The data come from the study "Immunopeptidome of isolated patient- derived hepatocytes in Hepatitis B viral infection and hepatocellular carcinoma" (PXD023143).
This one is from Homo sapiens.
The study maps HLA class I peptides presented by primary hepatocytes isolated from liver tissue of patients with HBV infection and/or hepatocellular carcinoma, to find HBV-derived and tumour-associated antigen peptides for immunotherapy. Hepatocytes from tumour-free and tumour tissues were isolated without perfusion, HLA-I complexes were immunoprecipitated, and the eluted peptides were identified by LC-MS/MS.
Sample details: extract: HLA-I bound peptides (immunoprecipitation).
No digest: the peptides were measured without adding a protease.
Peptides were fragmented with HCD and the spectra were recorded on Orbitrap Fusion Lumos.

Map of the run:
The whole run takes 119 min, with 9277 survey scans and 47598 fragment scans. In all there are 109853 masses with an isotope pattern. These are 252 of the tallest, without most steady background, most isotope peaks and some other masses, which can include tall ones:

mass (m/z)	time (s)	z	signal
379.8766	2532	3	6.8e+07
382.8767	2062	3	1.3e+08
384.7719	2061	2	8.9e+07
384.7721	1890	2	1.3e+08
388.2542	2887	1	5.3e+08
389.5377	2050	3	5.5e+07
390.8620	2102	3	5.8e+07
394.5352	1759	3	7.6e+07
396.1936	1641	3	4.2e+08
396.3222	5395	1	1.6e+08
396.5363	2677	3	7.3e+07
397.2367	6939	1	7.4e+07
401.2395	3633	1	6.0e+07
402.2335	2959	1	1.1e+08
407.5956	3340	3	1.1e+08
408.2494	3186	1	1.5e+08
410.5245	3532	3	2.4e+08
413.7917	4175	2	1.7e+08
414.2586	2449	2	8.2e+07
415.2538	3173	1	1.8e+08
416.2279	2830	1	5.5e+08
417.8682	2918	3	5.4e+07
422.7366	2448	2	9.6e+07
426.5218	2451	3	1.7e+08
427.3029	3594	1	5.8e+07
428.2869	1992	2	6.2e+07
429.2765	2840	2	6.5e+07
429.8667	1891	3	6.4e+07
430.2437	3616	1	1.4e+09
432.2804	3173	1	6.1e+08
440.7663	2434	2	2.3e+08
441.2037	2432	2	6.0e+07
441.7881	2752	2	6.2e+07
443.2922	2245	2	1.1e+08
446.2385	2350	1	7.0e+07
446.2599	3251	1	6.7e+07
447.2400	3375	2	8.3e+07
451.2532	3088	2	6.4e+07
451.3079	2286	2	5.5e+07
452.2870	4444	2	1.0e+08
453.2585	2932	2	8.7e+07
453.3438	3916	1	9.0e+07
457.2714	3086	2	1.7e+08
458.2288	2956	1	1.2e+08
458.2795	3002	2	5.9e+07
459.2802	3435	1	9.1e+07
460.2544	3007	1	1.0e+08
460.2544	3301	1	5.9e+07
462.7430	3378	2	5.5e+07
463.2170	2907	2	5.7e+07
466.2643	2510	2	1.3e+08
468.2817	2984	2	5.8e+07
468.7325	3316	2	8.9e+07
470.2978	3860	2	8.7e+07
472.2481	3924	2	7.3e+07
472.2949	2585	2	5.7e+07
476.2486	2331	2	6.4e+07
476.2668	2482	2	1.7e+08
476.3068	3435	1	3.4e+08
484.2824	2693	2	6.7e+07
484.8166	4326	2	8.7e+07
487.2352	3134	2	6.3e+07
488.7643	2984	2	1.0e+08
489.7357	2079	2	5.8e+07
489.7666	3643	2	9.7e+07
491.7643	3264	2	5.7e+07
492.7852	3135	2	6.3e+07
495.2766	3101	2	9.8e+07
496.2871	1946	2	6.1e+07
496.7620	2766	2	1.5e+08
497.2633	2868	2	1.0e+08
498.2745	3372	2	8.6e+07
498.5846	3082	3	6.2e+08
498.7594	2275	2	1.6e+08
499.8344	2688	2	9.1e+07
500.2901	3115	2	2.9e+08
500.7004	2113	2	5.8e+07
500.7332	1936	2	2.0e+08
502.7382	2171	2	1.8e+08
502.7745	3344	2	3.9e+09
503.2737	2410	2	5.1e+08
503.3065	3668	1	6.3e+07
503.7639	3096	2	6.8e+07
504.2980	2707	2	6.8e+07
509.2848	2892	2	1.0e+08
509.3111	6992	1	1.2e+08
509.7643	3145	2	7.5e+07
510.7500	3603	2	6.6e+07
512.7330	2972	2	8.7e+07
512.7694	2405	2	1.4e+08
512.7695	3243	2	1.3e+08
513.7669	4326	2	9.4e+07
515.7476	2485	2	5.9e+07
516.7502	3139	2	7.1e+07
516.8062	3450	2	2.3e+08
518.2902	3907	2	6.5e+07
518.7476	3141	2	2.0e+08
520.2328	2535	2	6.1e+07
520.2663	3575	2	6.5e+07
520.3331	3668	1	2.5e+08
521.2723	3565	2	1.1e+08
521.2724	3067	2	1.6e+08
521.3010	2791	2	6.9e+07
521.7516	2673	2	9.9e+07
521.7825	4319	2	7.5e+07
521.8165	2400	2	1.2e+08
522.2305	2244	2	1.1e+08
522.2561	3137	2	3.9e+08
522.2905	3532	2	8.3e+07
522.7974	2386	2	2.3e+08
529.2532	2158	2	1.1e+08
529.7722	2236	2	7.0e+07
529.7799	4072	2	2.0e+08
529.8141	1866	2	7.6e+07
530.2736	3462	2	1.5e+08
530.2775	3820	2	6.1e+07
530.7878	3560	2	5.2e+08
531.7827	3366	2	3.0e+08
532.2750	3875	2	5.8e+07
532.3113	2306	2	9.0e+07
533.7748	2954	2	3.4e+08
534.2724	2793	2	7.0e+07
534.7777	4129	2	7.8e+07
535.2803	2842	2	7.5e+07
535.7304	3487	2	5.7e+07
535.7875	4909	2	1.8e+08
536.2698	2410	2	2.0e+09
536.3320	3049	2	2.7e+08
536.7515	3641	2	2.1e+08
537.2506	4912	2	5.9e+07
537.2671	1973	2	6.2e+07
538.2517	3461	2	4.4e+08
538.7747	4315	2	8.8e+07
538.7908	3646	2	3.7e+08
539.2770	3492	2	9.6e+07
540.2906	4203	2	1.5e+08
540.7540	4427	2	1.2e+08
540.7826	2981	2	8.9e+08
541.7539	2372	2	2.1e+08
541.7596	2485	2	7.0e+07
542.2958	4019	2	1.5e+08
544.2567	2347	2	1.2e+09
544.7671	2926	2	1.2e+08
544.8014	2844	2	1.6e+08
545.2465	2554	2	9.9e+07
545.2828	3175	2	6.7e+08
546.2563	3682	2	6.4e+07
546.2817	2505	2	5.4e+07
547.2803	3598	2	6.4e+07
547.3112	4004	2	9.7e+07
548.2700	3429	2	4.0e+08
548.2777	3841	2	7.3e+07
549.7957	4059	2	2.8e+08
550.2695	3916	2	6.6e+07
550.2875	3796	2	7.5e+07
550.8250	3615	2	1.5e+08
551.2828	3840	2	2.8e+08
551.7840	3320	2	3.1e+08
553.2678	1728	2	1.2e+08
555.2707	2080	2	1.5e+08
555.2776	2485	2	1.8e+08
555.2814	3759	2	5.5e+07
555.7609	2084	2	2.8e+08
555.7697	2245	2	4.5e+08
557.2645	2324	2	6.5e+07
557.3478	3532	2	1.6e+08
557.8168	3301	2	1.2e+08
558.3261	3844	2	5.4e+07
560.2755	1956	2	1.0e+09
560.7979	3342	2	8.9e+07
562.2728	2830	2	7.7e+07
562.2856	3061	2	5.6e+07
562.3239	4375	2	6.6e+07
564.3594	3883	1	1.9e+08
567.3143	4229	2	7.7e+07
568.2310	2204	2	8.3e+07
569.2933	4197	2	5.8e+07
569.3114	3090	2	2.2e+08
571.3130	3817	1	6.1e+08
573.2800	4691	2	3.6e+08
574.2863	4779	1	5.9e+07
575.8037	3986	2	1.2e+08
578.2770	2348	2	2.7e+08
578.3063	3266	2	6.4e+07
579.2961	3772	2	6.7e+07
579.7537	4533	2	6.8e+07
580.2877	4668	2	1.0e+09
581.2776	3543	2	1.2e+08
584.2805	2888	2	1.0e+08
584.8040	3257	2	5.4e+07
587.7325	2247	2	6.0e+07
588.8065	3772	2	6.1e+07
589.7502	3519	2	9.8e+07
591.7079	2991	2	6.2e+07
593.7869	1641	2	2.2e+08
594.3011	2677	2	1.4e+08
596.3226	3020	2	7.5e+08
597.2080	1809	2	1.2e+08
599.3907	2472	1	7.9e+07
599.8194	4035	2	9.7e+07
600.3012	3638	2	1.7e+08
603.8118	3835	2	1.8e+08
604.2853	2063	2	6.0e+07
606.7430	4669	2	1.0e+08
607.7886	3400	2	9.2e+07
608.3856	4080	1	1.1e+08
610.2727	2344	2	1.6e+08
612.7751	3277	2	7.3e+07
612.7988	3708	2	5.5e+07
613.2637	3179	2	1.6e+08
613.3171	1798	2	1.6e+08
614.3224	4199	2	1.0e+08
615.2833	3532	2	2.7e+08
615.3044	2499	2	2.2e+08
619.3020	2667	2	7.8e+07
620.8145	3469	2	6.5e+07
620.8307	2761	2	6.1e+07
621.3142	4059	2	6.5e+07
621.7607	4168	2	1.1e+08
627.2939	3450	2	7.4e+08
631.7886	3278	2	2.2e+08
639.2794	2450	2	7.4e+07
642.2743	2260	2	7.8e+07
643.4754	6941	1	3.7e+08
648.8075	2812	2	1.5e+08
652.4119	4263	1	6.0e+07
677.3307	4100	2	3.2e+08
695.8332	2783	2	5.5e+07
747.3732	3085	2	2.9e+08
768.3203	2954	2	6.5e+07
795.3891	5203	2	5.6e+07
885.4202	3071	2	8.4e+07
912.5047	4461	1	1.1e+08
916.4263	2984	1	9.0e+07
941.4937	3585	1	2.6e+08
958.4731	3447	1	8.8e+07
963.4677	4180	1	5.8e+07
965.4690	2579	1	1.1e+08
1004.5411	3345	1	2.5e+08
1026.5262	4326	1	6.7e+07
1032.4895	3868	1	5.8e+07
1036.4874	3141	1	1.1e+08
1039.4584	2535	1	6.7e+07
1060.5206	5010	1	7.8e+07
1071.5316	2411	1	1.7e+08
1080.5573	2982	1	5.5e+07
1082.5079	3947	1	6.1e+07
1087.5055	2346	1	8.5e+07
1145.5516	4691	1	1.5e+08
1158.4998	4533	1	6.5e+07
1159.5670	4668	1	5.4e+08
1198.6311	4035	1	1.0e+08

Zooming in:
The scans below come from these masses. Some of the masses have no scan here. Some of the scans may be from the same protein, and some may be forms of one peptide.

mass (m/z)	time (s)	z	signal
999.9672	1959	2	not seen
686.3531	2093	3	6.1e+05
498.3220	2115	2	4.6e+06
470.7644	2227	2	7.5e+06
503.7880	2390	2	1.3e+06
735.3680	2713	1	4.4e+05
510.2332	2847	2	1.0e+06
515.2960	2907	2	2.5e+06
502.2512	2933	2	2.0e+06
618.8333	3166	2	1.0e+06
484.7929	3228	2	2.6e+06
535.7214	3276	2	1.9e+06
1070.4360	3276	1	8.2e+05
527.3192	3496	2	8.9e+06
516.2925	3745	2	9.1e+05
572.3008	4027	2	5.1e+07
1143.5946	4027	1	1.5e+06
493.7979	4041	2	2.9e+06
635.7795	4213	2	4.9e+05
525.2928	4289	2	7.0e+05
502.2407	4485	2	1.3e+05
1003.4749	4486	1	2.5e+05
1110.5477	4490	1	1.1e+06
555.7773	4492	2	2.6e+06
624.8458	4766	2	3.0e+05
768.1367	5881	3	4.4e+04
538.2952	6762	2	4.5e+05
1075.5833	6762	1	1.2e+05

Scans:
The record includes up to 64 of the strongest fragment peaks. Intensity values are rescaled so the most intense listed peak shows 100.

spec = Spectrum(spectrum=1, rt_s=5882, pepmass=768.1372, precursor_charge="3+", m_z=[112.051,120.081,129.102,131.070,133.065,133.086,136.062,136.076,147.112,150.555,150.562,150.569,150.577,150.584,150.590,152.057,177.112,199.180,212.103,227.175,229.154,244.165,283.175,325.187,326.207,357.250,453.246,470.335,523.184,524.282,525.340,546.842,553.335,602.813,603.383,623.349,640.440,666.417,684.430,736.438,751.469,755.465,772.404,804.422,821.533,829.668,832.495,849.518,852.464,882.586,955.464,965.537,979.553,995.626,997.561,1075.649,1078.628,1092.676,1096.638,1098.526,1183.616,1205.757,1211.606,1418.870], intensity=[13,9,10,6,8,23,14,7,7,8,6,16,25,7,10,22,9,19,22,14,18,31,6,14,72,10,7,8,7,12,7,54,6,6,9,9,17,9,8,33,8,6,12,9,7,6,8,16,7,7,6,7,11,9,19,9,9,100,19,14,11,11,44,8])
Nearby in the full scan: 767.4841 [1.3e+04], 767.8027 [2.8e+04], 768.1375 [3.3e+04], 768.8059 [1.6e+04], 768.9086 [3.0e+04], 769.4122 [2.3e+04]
Assigned peaks: no ion series assigned
Top candidate: not identified

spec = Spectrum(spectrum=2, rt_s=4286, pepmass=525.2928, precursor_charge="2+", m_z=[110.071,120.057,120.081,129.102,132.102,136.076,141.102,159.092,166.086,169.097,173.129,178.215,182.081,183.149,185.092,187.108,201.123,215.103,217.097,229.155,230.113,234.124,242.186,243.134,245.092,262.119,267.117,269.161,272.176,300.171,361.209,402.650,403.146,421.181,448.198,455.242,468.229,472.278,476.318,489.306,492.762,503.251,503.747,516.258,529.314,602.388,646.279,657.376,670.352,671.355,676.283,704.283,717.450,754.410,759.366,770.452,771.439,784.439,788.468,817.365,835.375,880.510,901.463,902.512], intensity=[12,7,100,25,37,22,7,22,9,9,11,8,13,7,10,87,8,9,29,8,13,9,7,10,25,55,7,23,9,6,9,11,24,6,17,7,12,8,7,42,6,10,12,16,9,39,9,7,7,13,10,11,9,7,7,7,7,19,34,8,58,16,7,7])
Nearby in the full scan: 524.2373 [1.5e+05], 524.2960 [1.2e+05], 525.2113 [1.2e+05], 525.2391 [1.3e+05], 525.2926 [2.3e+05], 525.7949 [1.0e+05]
Assigned peaks:
* 120.08 = immonium F
* 132.10 = y(1)
* 159.09 = immonium W
* 230.11 = int(TQ)
* 234.12 = a(2)
* 242.19 = int(IK)
* 243.13 = y(2)-NH3
* 245.09 = b(2)-NH3
* 262.12 = b(2)
* 272.18 = int(WI-CO)
* 300.17 = int(WI)
* 361.21 = y(3)
* 448.20 = b(3)
* 472.28 = y(4)-NH3
* 489.31 = y(4)
* 529.31 = int(WIKT)
* 602.39 = y(5)
* 770.45 = y(6)-H2O
* 771.44 = y(6)-NH3
* 788.47 = y(6)
* 901.46 = b(7)-NH3
* 902.51 = y(7)
Top candidate: FNWIKTQL (confident, 99%)
From: V-type proton ATPase subunit H (ATP6V1H, Q9UI12)

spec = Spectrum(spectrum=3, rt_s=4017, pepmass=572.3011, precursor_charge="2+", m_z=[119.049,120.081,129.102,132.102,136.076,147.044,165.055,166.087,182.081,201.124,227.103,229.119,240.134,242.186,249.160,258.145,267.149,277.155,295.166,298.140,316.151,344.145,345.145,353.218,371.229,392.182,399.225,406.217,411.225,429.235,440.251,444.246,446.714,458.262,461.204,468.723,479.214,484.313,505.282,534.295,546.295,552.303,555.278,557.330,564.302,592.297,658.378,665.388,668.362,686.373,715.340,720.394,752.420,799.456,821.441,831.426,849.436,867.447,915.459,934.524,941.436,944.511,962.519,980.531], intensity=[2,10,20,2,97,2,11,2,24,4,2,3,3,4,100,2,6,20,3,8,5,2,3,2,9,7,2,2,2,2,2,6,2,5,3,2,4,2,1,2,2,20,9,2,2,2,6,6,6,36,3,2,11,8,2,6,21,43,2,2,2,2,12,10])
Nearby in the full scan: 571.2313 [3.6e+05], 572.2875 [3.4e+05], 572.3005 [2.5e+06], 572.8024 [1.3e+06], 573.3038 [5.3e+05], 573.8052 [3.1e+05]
Assigned peaks:
* 136.08 = immonium Y
* 182.08 = y(1)
* 201.12 = int(SI)
* 229.12 = int(LD)
* 240.13 = int(KE-H2O)
* 242.19 = int(IK)
* 249.16 = a(2)
* 258.15 = int(KE)
* 277.16 = b(2)
* 295.17 = y(2)
* 298.14 = int(LDS-H2O)
* 316.15 = int(LDS)
* 353.22 = int(IKE-H2O)
* 371.23 = int(IKE)
* 392.18 = b(3)
* 429.24 = int(LDSI)
* 444.25 = int(DSIK)
* 458.26 = int(SIKE)
* 461.20 = b(4)-H2O
* 479.21 = b(4)
* 484.31 = int(IKEL)
* 534.30 = y(4)-H2O
* 552.30 = y(4)
* 564.30 = a(5)
* 592.30 = b(5)
* 665.39 = y(5)
* 720.39 = b(6)
* 752.42 = y(6)
* 821.44 = a(7)
* 831.43 = b(7)-H2O
* 849.44 = b(7)
* 867.45 = y(7)
* 934.52 = a(8)
* 944.51 = b(8)-H2O
* 962.52 = b(8)
* 980.53 = y(8)
Top candidate: YLDSIKELY (confident, 99%)
From: Serpin A11 (SERPINA11, Q86U17)

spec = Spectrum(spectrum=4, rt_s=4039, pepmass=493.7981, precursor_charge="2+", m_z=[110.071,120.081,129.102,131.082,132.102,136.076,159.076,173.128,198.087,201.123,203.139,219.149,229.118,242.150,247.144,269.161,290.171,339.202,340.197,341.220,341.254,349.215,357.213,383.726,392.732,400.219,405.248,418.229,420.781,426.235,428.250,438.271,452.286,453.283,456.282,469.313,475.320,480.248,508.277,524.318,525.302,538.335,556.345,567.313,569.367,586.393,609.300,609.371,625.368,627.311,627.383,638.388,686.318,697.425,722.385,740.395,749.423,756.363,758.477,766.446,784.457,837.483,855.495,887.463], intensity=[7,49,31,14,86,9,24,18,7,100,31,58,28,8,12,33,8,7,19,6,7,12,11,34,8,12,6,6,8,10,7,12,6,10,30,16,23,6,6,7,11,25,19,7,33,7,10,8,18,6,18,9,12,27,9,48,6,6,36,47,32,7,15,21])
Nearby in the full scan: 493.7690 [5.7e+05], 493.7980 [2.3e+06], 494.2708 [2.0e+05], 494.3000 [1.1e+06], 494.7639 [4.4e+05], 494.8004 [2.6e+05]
Assigned peaks:
* 131.08 = int(SA-CO)
* 132.10 = y(1)
* 159.08 = int(SA)
* 201.12 = a(2)
* 203.14 = y(2)
* 229.12 = b(2)
* 242.15 = int(LQ)
* 290.17 = y(3)
* 339.20 = b(3)-H2O
* 341.22 = int(VLQ)
* 341.25 = int(IKV)
* 349.22 = b(6)(2+)
* 357.21 = b(3)
* 383.73 = b(7)-H2O(2+)
* 392.73 = b(7)(2+)
* 400.22 = y(4)-H2O
* 418.23 = y(4)
* 428.25 = b(8)(2+)
* 438.27 = b(4)-H2O
* 456.28 = b(4)
* 469.31 = int(KVLQ)
* 569.37 = b(5)
* 697.43 = b(6)
* 758.48 = y(7)
* 766.45 = b(7)-H2O
* 784.46 = b(7)
* 837.48 = b(8)-H2O
* 855.50 = b(8)
Top candidate: DIKVLQSAL (confident, 99%)
From: Interleukin enhancer-binding factor 2 (ILF2, Q12905)
Likely co-fragmented peptide: VFDTAIAHL, 2+, precursor 493.77. Ions: b(2) 247.14, y(2) 269.16, y(3) 340.20, y(4) 453.28, y(5) 524.32, y(6) 625.37, y(7) 740.40, y(8) 887.46

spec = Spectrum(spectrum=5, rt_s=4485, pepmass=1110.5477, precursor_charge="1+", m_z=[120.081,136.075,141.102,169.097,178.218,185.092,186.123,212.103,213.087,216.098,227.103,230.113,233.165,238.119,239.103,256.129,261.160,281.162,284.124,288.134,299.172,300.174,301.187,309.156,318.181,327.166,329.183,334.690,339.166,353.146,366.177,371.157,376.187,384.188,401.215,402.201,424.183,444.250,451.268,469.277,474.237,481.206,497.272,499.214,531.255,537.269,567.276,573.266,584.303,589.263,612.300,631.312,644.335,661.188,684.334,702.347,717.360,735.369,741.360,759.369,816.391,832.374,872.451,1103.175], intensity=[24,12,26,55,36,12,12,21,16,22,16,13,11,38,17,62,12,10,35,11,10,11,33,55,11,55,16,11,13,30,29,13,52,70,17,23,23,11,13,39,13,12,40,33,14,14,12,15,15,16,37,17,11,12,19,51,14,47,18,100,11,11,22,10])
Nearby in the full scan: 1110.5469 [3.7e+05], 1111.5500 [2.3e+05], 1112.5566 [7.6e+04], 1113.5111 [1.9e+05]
Assigned peaks:
* 120.08 = immonium F
* 136.08 = immonium Y
* 212.10 = int(ASA-H2O)
* 216.10 = int(SAG)
* 230.11 = int(ASA)
* 233.17 = a(2)
* 238.12 = int(PAS-H2O)
* 239.10 = y(2)
* 256.13 = int(PAS)
* 261.16 = b(2)
* 284.12 = int(DPA)
* 299.17 = int(AGIG)
* 327.17 = int(PASA)
* 329.18 = int(SAGI)
* 371.16 = int(DPAS)
* 376.19 = b(3)
* 384.19 = int(PASAG)
* 497.27 = int(PASAGI)
* 567.28 = y(6)
* 631.31 = b(6)
* 684.33 = b(7)-H2O
* 702.35 = b(7)
* 717.36 = y(8)-H2O
* 735.37 = y(8)
* 741.36 = b(8)-H2O
* 759.37 = b(8)
* 872.45 = b(9)
Top candidate: FLDPASAGIGY (confident, 99%)
From: Rho GTPase-activating protein 35 (ARHGAP35, Q9NRY4)

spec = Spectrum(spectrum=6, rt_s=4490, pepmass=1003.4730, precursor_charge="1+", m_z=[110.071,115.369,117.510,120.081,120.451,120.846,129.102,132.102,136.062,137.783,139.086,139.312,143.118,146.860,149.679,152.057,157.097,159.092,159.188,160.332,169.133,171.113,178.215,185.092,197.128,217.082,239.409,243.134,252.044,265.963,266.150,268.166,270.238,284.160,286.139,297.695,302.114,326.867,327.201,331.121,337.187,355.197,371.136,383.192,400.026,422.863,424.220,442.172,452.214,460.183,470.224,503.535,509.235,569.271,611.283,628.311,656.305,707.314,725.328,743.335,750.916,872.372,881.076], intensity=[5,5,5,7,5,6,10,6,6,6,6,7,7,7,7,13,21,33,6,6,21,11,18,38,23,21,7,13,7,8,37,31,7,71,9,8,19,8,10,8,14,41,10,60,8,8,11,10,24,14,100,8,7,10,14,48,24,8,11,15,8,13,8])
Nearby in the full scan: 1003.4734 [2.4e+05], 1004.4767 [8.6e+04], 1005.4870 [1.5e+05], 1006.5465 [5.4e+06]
Assigned peaks:
* 132.10 = y(1)
* 143.12 = int(VA-CO)
* 157.10 = a(2)
* 159.09 = immonium W
* 169.13 = int(PV-CO)
* 171.11 = int(VA)
* 185.09 = b(2)
* 197.13 = int(PV)
* 217.08 = int(SE)
* 243.13 = y(2)-H2O
* 268.17 = int(PVA)
* 284.16 = b(3)
* 286.14 = int(VAD)
* 302.11 = int(DW)
* 327.20 = a(4)
* 337.19 = b(4)-H2O
* 355.20 = b(4)
* 383.19 = int(PVAD)
* 452.21 = b(5)-H2O
* 460.18 = int(ADWS)
* 470.22 = b(5)
* 569.27 = int(PVADW)
* 628.31 = a(6)
* 656.31 = b(6)
* 725.33 = b(7)-H2O
* 743.34 = b(7)
* 872.37 = b(8)
Top candidate: SPVADWSEL (confident, 99%)
From: Inositol-pentakisphosphate 2-kinase (IPPK, Q9H8X2)

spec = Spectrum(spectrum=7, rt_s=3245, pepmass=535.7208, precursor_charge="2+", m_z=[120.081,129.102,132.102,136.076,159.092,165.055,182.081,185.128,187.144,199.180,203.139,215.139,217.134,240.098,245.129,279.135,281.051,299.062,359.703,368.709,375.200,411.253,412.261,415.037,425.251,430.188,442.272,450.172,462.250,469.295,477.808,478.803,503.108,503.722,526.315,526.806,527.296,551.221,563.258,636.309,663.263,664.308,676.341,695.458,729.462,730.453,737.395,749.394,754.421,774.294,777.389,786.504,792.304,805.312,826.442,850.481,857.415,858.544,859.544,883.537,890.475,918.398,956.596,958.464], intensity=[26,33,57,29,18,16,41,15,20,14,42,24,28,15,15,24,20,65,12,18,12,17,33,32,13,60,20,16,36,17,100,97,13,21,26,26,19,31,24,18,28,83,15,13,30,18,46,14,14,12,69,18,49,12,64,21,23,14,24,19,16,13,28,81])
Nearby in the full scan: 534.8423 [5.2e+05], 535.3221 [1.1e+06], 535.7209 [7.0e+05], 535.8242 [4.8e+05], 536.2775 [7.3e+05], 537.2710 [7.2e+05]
Assigned peaks:
* 120.08 = immonium F
* 132.10 = y(1)
* 215.14 = y(2)-CH4SO
* 217.13 = a(2)
* 245.13 = b(2)
* 279.14 = y(2)
* 503.72 = p-CH4SO(2+)
* 663.26 = b(6)
* 774.29 = b(7)-H2O
* 792.30 = b(7)
Top candidate: FPESSDEM(ox)L (fairly confident, 90%)
From: Cytochrome P450 1A2 (CYP1A2, P05177)

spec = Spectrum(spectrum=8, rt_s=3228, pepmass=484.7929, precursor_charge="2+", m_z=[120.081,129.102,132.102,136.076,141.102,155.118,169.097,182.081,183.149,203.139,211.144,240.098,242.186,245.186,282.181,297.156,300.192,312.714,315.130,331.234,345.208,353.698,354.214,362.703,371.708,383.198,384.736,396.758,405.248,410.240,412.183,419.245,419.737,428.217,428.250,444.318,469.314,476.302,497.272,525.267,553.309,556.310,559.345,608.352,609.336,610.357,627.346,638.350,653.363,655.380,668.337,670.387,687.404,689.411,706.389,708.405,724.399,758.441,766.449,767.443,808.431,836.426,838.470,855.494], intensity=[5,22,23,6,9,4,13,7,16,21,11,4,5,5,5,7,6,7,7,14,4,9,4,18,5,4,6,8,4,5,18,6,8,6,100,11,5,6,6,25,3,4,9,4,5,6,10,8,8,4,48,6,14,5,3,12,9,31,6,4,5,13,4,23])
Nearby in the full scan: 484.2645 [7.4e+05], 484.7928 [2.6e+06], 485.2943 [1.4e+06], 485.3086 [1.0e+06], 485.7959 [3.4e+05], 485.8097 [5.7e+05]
Assigned peaks:
* 132.10 = y(1)
* 141.10 = int(PA-CO)
* 169.10 = int(PA)
* 183.15 = a(2)
* 203.14 = y(2)
* 211.14 = b(2)
* 242.19 = int(IK)
* 282.18 = b(3)
* 297.16 = int(PAQ)
* 315.13 = int(AQD)
* 331.23 = y(3)
* 410.24 = b(4)
* 412.18 = int(PAQD)
* 419.25 = b(8)(2+)
* 419.74 = y(8)-NH3(2+)
* 428.22 = int(AQDI)
* 428.25 = y(8)(2+)
* 444.32 = y(4)
* 497.27 = a(5)
* 525.27 = b(5)
* 559.35 = y(5)
* 610.36 = a(6)
* 638.35 = b(6)
* 653.36 = int(PAQDIK)
* 687.40 = y(6)
* 758.44 = y(7)
* 766.45 = b(7)
* 838.47 = y(8)-NH3
* 855.49 = y(8)
Top candidate: LPAQDIKAL (confident, 99%)
From: Complement factor B (CFB, P00751)

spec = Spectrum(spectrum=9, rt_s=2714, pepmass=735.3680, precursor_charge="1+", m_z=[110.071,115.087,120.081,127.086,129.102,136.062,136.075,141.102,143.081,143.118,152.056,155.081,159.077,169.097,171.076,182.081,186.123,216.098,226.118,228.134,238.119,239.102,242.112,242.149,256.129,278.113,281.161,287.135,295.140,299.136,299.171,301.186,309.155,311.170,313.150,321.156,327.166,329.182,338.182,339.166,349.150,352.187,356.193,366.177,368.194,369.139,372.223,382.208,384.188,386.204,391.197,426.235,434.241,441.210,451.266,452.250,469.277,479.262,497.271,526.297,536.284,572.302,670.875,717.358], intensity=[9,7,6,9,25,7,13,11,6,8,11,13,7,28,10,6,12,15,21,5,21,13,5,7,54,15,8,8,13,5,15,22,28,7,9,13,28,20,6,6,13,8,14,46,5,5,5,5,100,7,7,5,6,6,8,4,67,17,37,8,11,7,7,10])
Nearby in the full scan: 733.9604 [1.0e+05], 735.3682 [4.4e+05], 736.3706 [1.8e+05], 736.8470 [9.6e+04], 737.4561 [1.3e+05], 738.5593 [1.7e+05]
Compared with scan 5, this peptide measures about 375.18 Da lighter. The peaks in common include scan 5's y(2). Moved by the same mass: that scan's b(6) to 256.13 (b(3) here), b(7) to 327.17 (b(4) here), b(8) to 384.19 (b(5) here), b(9) to 497.27 (b(6) here).
Assigned peaks:
* 136.08 = immonium Y
* 141.10 = a(2)
* 159.08 = int(AS)
* 169.10 = b(2)
* 182.08 = y(1)
* 216.10 = int(SAG)
* 228.13 = a(3)
* 239.10 = y(2)
* 242.15 = int(AGI)
* 256.13 = b(3)
* 287.14 = int(ASAG)
* 299.17 = a(4)
* 309.16 = b(4)-H2O
* 327.17 = b(4)
* 329.18 = int(SAGI)
* 352.19 = y(3)
* 356.19 = a(5)
* 366.18 = b(5)-H2O
* 384.19 = b(5)
* 391.20 = y(4)-H2O
* 469.28 = a(6)
* 479.26 = b(6)-H2O
* 497.27 = b(6)
* 536.28 = b(7)-H2O
* 717.36 = p-H2O
Top candidate: PASAGIGY (confident, 99%)
From: Rho GTPase-activating protein 35 (ARHGAP35, Q9NRY4)

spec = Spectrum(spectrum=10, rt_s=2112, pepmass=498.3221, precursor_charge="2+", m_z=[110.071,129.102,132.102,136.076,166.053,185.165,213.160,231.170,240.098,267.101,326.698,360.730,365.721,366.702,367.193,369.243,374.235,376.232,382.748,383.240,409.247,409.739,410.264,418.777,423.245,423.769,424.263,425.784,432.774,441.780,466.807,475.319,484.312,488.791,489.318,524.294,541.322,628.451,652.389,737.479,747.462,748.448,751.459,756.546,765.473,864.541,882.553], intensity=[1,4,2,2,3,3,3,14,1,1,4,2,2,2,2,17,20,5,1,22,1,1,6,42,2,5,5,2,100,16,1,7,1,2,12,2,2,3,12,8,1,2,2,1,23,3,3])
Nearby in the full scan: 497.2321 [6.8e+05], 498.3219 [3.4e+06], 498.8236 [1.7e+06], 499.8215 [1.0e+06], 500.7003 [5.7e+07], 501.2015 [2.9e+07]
Assigned peaks:
* 132.10 = y(1)
* 213.16 = y(2)-H2O
* 231.17 = y(2)
* 240.10 = b(2)
* 326.70 = b(5)(2+)
* 374.24 = b(6)-H2O(2+)
* 383.24 = b(6)(2+)
* 423.77 = b(7)-H2O(2+)
* 424.26 = b(7)-NH3(2+)
* 432.77 = b(7)(2+)
* 489.32 = p-H2O(2+)
* 524.29 = b(4)
* 628.45 = y(5)
* 652.39 = b(5)
* 737.48 = a(6)
* 747.46 = b(6)-H2O
* 748.45 = b(6)-NH3
* 756.55 = y(6)
* 765.47 = b(6)
* 864.54 = b(7)
Top candidate: (pyro)-QQKRKIVL (confident, 99%)
From: Complement factor B (CFB, P00751)

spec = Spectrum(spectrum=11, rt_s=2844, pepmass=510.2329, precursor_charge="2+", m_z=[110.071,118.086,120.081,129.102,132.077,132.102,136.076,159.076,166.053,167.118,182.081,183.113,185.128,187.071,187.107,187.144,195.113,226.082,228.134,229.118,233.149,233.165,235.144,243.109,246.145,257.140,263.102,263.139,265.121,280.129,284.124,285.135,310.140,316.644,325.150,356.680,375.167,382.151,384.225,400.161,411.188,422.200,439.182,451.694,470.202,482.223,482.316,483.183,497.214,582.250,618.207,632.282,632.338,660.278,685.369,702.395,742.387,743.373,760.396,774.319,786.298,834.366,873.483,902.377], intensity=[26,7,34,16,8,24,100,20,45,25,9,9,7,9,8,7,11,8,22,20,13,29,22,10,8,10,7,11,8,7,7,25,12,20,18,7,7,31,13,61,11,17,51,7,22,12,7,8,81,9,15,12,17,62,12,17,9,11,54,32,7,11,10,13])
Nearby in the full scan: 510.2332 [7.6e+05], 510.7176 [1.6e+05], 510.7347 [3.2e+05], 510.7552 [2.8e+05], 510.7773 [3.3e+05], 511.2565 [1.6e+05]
Assigned peaks:
* 110.07 = immonium H
* 118.09 = y(1)
* 120.08 = immonium F
* 136.08 = immonium Y
* 228.13 = y(2)-H2O
* 229.12 = y(2)-NH3
* 243.11 = int(NQ)
* 246.15 = y(2)
* 257.14 = a(2)
* 263.10 = int(FD)
* 285.14 = b(2)
* 375.17 = int(PYN)
* 382.15 = b(3)-H2O
* 400.16 = b(3)
* 451.69 = b(7)(2+)
* 497.21 = b(4)
* 632.28 = a(5)
* 660.28 = b(5)
* 774.32 = b(6)
* 902.38 = b(7)
Top candidate: HFDPYNQV (confident, 98%)
From: Cytochrome P450 1A2 (CYP1A2, P05177)

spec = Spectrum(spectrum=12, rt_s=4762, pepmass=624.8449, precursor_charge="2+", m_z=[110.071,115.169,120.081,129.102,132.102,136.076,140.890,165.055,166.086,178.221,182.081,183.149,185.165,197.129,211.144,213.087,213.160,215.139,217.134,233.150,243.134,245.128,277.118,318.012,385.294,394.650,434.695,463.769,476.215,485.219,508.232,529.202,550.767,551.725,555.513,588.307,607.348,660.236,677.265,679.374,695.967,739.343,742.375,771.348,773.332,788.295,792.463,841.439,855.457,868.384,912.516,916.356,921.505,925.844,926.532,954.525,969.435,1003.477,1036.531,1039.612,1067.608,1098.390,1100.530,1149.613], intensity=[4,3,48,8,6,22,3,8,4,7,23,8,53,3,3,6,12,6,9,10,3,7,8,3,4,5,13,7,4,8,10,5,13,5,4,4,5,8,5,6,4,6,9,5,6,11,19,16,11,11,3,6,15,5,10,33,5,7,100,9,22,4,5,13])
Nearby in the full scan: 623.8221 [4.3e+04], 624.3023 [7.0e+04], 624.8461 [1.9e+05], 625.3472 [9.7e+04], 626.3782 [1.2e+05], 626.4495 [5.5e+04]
Assigned peaks:
* 136.08 = immonium Y
* 182.08 = y(1)
* 185.17 = a(2)
* 213.16 = b(2)
* 215.14 = int(EI-CO)
* 243.13 = int(EI)
* 679.37 = y(5)
* 792.46 = y(6)
* 841.44 = b(7)
* 921.51 = y(7)
* 926.53 = a(8)
* 954.53 = b(8)
* 1036.53 = y(8)
* 1039.61 = a(9)
* 1067.61 = b(9)
* 1149.61 = y(9)
Top candidate: VIDEIRDLLY (confident, 99%)
From: Complement factor B (CFB, P00751)

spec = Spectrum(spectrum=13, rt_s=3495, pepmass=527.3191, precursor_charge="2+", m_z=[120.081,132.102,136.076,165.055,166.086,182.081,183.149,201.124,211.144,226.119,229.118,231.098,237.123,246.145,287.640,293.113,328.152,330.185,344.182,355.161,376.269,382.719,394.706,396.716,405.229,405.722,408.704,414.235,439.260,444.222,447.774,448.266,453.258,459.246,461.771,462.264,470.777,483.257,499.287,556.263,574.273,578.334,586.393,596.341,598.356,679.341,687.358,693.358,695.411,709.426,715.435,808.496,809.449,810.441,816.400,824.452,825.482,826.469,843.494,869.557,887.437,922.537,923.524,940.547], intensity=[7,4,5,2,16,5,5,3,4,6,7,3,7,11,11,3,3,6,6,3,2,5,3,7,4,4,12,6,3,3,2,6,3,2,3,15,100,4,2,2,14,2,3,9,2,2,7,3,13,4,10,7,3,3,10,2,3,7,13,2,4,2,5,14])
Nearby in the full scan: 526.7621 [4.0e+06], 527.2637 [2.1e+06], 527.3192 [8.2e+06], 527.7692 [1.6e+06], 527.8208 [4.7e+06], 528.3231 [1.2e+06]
Assigned peaks:
* 132.10 = y(1)
* 183.15 = a(2)
* 211.14 = b(2)
* 226.12 = int(PQ)
* 229.12 = y(2)-NH3
* 246.15 = y(2)
* 355.16 = int(PQE)
* 453.26 = b(8)-NH3(2+)
* 461.77 = b(8)(2+)
* 462.26 = y(8)-NH3(2+)
* 470.78 = y(8)(2+)
* 483.26 = int(PQEK)
* 499.29 = int(QEKI)
* 578.33 = b(5)-H2O
* 586.39 = y(5)
* 596.34 = b(5)
* 695.41 = int(PQEKIV)
* 709.43 = b(6)
* 715.44 = y(6)
* 808.50 = b(7)
* 825.48 = y(7)-H2O
* 826.47 = y(7)-NH3
* 843.49 = y(7)
* 922.54 = b(8)
* 923.52 = y(8)-NH3
* 940.55 = y(8)
Top candidate: IPQEKIVNL (confident, 99%)
From: Cytochrome P450 1A2 (CYP1A2, P05177)

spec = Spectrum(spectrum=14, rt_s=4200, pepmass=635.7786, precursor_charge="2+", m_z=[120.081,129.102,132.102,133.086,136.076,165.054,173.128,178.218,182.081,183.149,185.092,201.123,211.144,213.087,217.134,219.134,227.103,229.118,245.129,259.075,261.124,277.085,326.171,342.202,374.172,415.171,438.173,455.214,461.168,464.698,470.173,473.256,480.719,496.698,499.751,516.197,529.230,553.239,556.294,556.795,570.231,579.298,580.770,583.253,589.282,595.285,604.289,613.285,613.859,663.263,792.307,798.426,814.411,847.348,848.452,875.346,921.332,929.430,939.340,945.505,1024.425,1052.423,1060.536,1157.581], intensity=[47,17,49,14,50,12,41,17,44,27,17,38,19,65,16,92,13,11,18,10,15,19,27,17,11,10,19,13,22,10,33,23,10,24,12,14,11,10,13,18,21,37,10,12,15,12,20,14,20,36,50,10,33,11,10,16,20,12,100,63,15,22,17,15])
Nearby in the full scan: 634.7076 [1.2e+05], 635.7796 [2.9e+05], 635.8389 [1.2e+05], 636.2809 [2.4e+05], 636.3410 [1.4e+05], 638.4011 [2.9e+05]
Relative to scan 7, this peptide measures about 200.12 Da heavier. Shared peaks include that scan's b(2), b(6), b(7) and y(1).
Assigned peaks:
* 120.08 = immonium F
* 132.10 = y(1)
* 201.12 = y(2)-H2O
* 217.13 = a(2)
* 219.13 = y(2)
* 245.13 = b(2)
* 374.17 = b(3)
* 516.20 = int(PESSD)
* 663.26 = b(6)
* 792.31 = b(7)
* 875.35 = b(8)-CH4SO
* 921.33 = b(8)-H2O
* 939.34 = b(8)
* 1024.43 = a(9)
* 1052.42 = b(9)
Top candidate: FPESSDEM(ox)LSL (confident, 99%)
From: Cytochrome P450 1A2 (CYP1A2, P05177)

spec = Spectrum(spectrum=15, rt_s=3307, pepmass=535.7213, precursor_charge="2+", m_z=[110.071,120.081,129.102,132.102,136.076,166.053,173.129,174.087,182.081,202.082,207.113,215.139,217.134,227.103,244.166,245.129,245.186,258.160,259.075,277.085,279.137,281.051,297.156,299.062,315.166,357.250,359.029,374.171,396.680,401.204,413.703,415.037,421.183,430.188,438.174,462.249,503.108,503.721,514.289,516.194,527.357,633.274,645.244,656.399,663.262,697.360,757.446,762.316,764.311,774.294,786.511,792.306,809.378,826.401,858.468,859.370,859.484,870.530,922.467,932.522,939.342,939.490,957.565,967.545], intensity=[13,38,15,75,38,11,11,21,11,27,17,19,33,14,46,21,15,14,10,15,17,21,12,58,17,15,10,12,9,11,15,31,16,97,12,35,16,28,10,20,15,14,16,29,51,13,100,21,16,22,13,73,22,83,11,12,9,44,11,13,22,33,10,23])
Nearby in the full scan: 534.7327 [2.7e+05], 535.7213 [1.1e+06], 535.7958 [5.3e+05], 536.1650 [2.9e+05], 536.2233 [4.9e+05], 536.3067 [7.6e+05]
The same precursor as scan 7. The peaks in common include scan 7's b(2), b(6), b(7), y(1) and y(2).
Assigned peaks:
* 120.08 = immonium F
* 132.10 = y(1)
* 215.14 = y(2)-CH4SO
* 217.13 = a(2)
* 245.13 = b(2)
* 279.14 = y(2)
* 374.17 = b(3)
* 503.72 = p-CH4SO(2+)
* 516.19 = int(PESSD)
* 633.27 = y(6)-CH4SO
* 663.26 = b(6)
* 762.32 = y(7)-CH4SO
* 764.31 = a(7)
* 774.29 = b(7)-H2O
* 792.31 = b(7)
* 859.37 = y(8)-CH4SO
* 939.34 = b(8)
Top candidate: FPESSDEM(ox)L (confident, 99%)
From: Cytochrome P450 1A2 (CYP1A2, P05177)

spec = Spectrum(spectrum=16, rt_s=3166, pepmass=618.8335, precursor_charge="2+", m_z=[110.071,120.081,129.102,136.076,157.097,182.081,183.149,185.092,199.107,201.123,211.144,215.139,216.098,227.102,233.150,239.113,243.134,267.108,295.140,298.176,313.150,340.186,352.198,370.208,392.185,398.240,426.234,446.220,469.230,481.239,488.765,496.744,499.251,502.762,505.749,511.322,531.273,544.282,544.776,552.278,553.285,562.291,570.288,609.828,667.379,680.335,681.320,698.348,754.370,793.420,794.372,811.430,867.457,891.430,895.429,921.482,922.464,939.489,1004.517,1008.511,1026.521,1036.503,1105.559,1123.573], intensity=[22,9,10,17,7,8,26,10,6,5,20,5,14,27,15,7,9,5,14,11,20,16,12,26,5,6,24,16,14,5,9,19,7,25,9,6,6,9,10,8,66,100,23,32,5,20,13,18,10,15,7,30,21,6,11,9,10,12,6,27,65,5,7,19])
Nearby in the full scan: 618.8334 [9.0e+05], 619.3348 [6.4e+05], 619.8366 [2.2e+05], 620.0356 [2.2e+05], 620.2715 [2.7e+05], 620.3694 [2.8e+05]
Assigned peaks:
* 110.07 = immonium H
* 157.10 = int(PS-CO)
* 183.15 = a(2)
* 185.09 = int(PS)
* 211.14 = b(2)
* 215.14 = y(2)-H2O
* 216.10 = int(SQ)
* 233.15 = y(2)
* 239.11 = int(HT)
* 267.11 = int(EH)
* 295.14 = int(PSQ-H2O)
* 298.18 = b(3)
* 313.15 = int(PSQ)
* 352.20 = y(3)-H2O
* 370.21 = y(3)
* 398.24 = a(4)
* 426.23 = b(4)
* 481.24 = y(4)-H2O
* 499.25 = y(4)
* 502.76 = b(9)(2+)
* 544.28 = b(10)-H2O(2+)
* 544.78 = b(10)-NH3(2+)
* 552.28 = y(5)-H2O
* 553.29 = b(10)(2+)
* 562.29 = y(10)(2+)
* 570.29 = y(5)
* 609.83 = p-H2O(2+)
* 667.38 = b(6)
* 680.34 = y(6)-H2O
* 681.32 = y(6)-NH3
* 698.35 = y(6)
* 793.42 = y(7)-H2O
* 811.43 = y(7)
* 867.46 = b(8)
* 921.48 = y(8)-H2O
* 922.46 = y(8)-NH3
* 939.49 = y(8)
* 1004.52 = b(9)
* 1008.51 = y(9)-H2O
* 1026.52 = y(9)
* 1105.56 = b(10)
* 1123.57 = y(10)
Top candidate: LPSQLQAEHTL (confident, 99%)
From: Rho GTPase-activating protein 35 (ARHGAP35, Q9NRY4)

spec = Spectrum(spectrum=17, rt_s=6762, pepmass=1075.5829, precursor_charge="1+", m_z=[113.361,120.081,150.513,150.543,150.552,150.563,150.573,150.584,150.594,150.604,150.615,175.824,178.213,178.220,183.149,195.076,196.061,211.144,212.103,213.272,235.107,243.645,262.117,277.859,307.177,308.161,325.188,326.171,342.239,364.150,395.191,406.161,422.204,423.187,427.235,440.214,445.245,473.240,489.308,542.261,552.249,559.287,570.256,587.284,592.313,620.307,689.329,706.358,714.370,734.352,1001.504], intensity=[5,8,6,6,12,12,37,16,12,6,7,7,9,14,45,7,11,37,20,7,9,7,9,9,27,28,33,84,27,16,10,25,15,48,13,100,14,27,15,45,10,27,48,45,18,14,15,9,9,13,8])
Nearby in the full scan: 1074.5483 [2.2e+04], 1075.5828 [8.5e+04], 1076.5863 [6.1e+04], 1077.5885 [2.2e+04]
Assigned peaks:
* 120.08 = immonium F
* 212.10 = b(2)
* 325.19 = b(3)
* 326.17 = int(PLD)
* 342.24 = y(3)
* 422.20 = b(4)-H2O
* 423.19 = b(4)-NH3
* 440.21 = b(4)
* 473.24 = int(PLDF)
* 489.31 = y(4)
* 559.29 = a(5)
* 570.26 = b(5)-NH3
* 587.28 = b(5)
* 620.31 = int(PLDFF)
* 706.36 = a(6)
* 734.35 = b(6)
Top candidate: NPLDFFPIL (confident, 99%)
From: Cytochrome P450 1A2 (CYP1A2, P05177)

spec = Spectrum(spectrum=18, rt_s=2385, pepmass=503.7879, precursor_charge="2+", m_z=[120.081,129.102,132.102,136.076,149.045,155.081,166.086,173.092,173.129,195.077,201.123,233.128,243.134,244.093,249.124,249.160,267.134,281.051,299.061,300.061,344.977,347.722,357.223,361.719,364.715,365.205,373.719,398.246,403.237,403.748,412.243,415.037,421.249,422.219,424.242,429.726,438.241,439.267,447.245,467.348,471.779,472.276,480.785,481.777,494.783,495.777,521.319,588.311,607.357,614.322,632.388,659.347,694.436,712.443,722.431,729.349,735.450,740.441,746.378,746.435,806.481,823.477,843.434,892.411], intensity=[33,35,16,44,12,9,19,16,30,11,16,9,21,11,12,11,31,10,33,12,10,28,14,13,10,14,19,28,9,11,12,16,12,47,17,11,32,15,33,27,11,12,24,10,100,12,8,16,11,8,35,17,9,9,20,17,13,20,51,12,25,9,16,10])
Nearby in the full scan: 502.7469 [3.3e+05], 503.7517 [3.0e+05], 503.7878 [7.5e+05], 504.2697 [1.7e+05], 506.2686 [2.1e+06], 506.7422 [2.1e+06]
Assigned peaks:
* 120.08 = immonium F
* 166.09 = y(1)
* 173.09 = a(2)
* 249.12 = y(2)-H2O
* 267.13 = y(2)
* 361.72 = b(7)-H2O(2+)
* 403.75 = y(7)(2+)
* 412.24 = b(8)-H2O(2+)
* 421.25 = b(8)(2+)
* 439.27 = y(8)(2+)
* 494.78 = p-H2O(2+)
* 607.36 = y(5)
* 712.44 = a(7)
* 722.43 = b(7)-H2O
* 735.45 = y(6)
* 740.44 = b(7)
* 806.48 = y(7)
* 823.48 = b(8)-H2O
Top candidate: EAAKRAITF (confident, 99%)
From: Cytosolic beta-glucosidase (GBA3, Q9H227)

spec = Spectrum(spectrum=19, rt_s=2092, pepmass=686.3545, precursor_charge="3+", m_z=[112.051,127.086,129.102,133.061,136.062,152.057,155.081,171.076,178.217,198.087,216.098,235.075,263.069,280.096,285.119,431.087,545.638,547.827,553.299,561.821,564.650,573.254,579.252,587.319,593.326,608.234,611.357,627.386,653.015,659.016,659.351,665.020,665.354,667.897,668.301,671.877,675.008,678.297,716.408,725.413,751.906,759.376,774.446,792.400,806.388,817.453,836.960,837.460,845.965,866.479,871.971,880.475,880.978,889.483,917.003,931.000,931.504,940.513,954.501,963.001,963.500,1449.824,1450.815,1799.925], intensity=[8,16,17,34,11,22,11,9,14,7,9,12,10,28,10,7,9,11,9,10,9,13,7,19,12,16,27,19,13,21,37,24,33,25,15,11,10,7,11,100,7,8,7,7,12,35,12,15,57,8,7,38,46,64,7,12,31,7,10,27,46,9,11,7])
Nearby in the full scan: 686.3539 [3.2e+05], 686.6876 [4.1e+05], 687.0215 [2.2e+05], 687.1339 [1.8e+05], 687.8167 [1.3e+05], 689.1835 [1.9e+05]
Assigned peaks:
* 127.09 = a(2)
* 133.06 = y(1)
* 155.08 = b(2)
* 216.10 = y(2)-CH4SO
* 235.08 = int(SM(ox))
* 263.07 = y(2)-NH3
* 280.10 = y(2)
* 561.82 = b(10)(2+)
* 579.25 = b(6)-H2O
* 608.23 = y(6)
* 611.36 = b(11)(2+)
* 665.02 = p-CH4SO(3+)
* 665.35 = p-CH4SO(3+)+i
* 667.90 = b(12)(2+)
* 716.41 = b(13)-H2O(2+)
* 725.41 = b(13)(2+)
* 817.45 = b(15)(2+)
* 836.96 = b(16)-H2O(2+)
* 837.46 = b(16)-NH3(2+)
* 845.97 = b(16)(2+)
* 880.48 = b(17)-H2O(2+)
* 880.98 = b(17)-H2O(2+)+i
* 889.48 = b(17)(2+)
* 963.00 = b(18)(2+)
* 963.50 = b(18)(2+)+i
* 1449.82 = b(13)
Top candidate: GPGEQQKRKIVLDPSGSM(ox)N (confident, 99%)
From: Complement factor B (CFB, P00751)

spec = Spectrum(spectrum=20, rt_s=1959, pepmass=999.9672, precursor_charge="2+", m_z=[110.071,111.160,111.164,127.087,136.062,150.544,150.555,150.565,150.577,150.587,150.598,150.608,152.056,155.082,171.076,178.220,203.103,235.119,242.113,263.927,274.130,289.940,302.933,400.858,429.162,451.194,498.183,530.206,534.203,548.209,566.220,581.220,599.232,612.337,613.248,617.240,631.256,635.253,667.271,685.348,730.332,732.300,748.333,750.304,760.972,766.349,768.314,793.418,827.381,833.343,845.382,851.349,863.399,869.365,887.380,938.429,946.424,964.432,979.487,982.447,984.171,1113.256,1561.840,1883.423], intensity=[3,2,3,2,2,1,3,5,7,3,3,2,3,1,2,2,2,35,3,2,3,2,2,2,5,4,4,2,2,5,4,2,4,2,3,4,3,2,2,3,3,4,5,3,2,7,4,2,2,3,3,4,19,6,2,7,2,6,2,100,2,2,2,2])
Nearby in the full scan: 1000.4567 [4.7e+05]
Assigned peaks: no ion series assigned
Top candidate: no confident match
Seems to contain ions of: HPTDDTTTL, 1+, precursor 1000.46. Ions: b(2) 235.12, b(4) 451.19, b(5) 566.22, b(6) 667.27, y(7) 766.35, b(7) 768.31, y(8) 863.40, b(8) 869.37

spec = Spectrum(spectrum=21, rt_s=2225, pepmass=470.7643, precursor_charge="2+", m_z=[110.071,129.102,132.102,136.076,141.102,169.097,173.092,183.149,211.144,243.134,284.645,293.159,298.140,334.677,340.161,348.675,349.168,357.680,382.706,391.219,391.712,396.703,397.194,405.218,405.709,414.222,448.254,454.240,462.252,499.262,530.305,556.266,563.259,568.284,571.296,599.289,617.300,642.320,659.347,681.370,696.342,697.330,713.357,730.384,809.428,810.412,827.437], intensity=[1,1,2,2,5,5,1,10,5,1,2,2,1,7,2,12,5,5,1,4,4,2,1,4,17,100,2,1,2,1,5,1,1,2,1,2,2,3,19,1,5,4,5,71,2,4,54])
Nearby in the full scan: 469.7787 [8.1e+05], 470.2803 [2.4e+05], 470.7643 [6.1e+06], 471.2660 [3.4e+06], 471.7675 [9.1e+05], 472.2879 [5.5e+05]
Assigned peaks:
* 132.10 = y(1)
* 141.10 = int(PA-CO)
* 169.10 = int(PA)
* 183.15 = a(2)
* 211.14 = b(2)
* 243.13 = y(2)-NH3
* 298.14 = int(PAE)
* 396.70 = b(7)-NH3(2+)
* 405.22 = b(7)(2+)
* 405.71 = y(7)-NH3(2+)
* 414.22 = y(7)(2+)
* 454.24 = int(PAER)
* 462.25 = p-NH3(2+)
* 530.31 = y(4)
* 568.28 = int(PAERN)
* 642.32 = y(5)-NH3
* 659.35 = y(5)
* 681.37 = b(6)
* 696.34 = int(PAERNQ)
* 713.36 = y(6)-NH3
* 730.38 = y(6)
* 809.43 = b(7)
* 810.41 = y(7)-NH3
* 827.44 = y(7)
Top candidate: LPAERNQL (confident, 99%)
From: Amine oxidase [flavin-containing] A (MAOA, P21397)

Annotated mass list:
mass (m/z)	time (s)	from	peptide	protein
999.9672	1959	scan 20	unknown	-
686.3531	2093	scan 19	GPGEQQKRKIVLDPSGSM(ox)N	CFB
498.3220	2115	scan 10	(pyro)-QQKRKIVL	CFB
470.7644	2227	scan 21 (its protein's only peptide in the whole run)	LPAERNQL	MAOA (rests on one peptide)
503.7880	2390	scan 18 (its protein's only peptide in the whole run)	EAAKRAITF	GBA3 (rests on one peptide)
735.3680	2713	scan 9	PASAGIGY	ARHGAP35
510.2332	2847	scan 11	HFDPYNQV	CYP1A2
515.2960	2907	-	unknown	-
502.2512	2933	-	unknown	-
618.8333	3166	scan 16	LPSQLQAEHTL	ARHGAP35
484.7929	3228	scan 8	LPAQDIKAL	CFB
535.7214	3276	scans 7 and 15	FPESSDEM(ox)L	CYP1A2
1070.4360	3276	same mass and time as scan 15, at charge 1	FPESSDEM(ox)L	CYP1A2
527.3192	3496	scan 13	IPQEKIVNL	CYP1A2
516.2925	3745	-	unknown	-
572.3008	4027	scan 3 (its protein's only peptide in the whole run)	YLDSIKELY	SERPINA11 (rests on one peptide)
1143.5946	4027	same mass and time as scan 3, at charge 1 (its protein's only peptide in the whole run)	YLDSIKELY	SERPINA11 (rests on one peptide)
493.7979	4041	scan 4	DIKVLQSAL	ILF2
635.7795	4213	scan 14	FPESSDEM(ox)LSL	CYP1A2
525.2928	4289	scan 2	FNWIKTQL	ATP6V1H
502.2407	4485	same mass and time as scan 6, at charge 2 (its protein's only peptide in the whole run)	SPVADWSEL	IPPK (rests on one peptide)
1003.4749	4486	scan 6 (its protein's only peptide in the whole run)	SPVADWSEL	IPPK (rests on one peptide)
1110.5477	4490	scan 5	FLDPASAGIGY	ARHGAP35
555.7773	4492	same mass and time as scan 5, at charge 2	FLDPASAGIGY	ARHGAP35
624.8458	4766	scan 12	VIDEIRDLLY	CFB
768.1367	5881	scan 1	unknown	-
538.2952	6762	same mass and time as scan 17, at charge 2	NPLDFFPIL	CYP1A2
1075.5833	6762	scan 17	NPLDFFPIL	CYP1A2

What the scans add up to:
- Scans 5, 9 and 16: 3 peptides of Rho GTPase-activating protein 35 (ARHGAP35, Q9NRY4). These scans cover residues 732-742 and 1489-1499 of its 1499 residues.
- Scans 7, 11, 13, 14, 15 and 17: 5 peptides of Cytochrome P450 1A2 (CYP1A2, P05177). These scans cover residues 185-192, 209-219, 234-242 and 302-310 of its 516 residues.
- Scans 8, 10, 12 and 19: 4 peptides of Complement factor B (CFB, P00751). These scans cover residues 252-270, 401-410 and 623-631 of its 764 residues.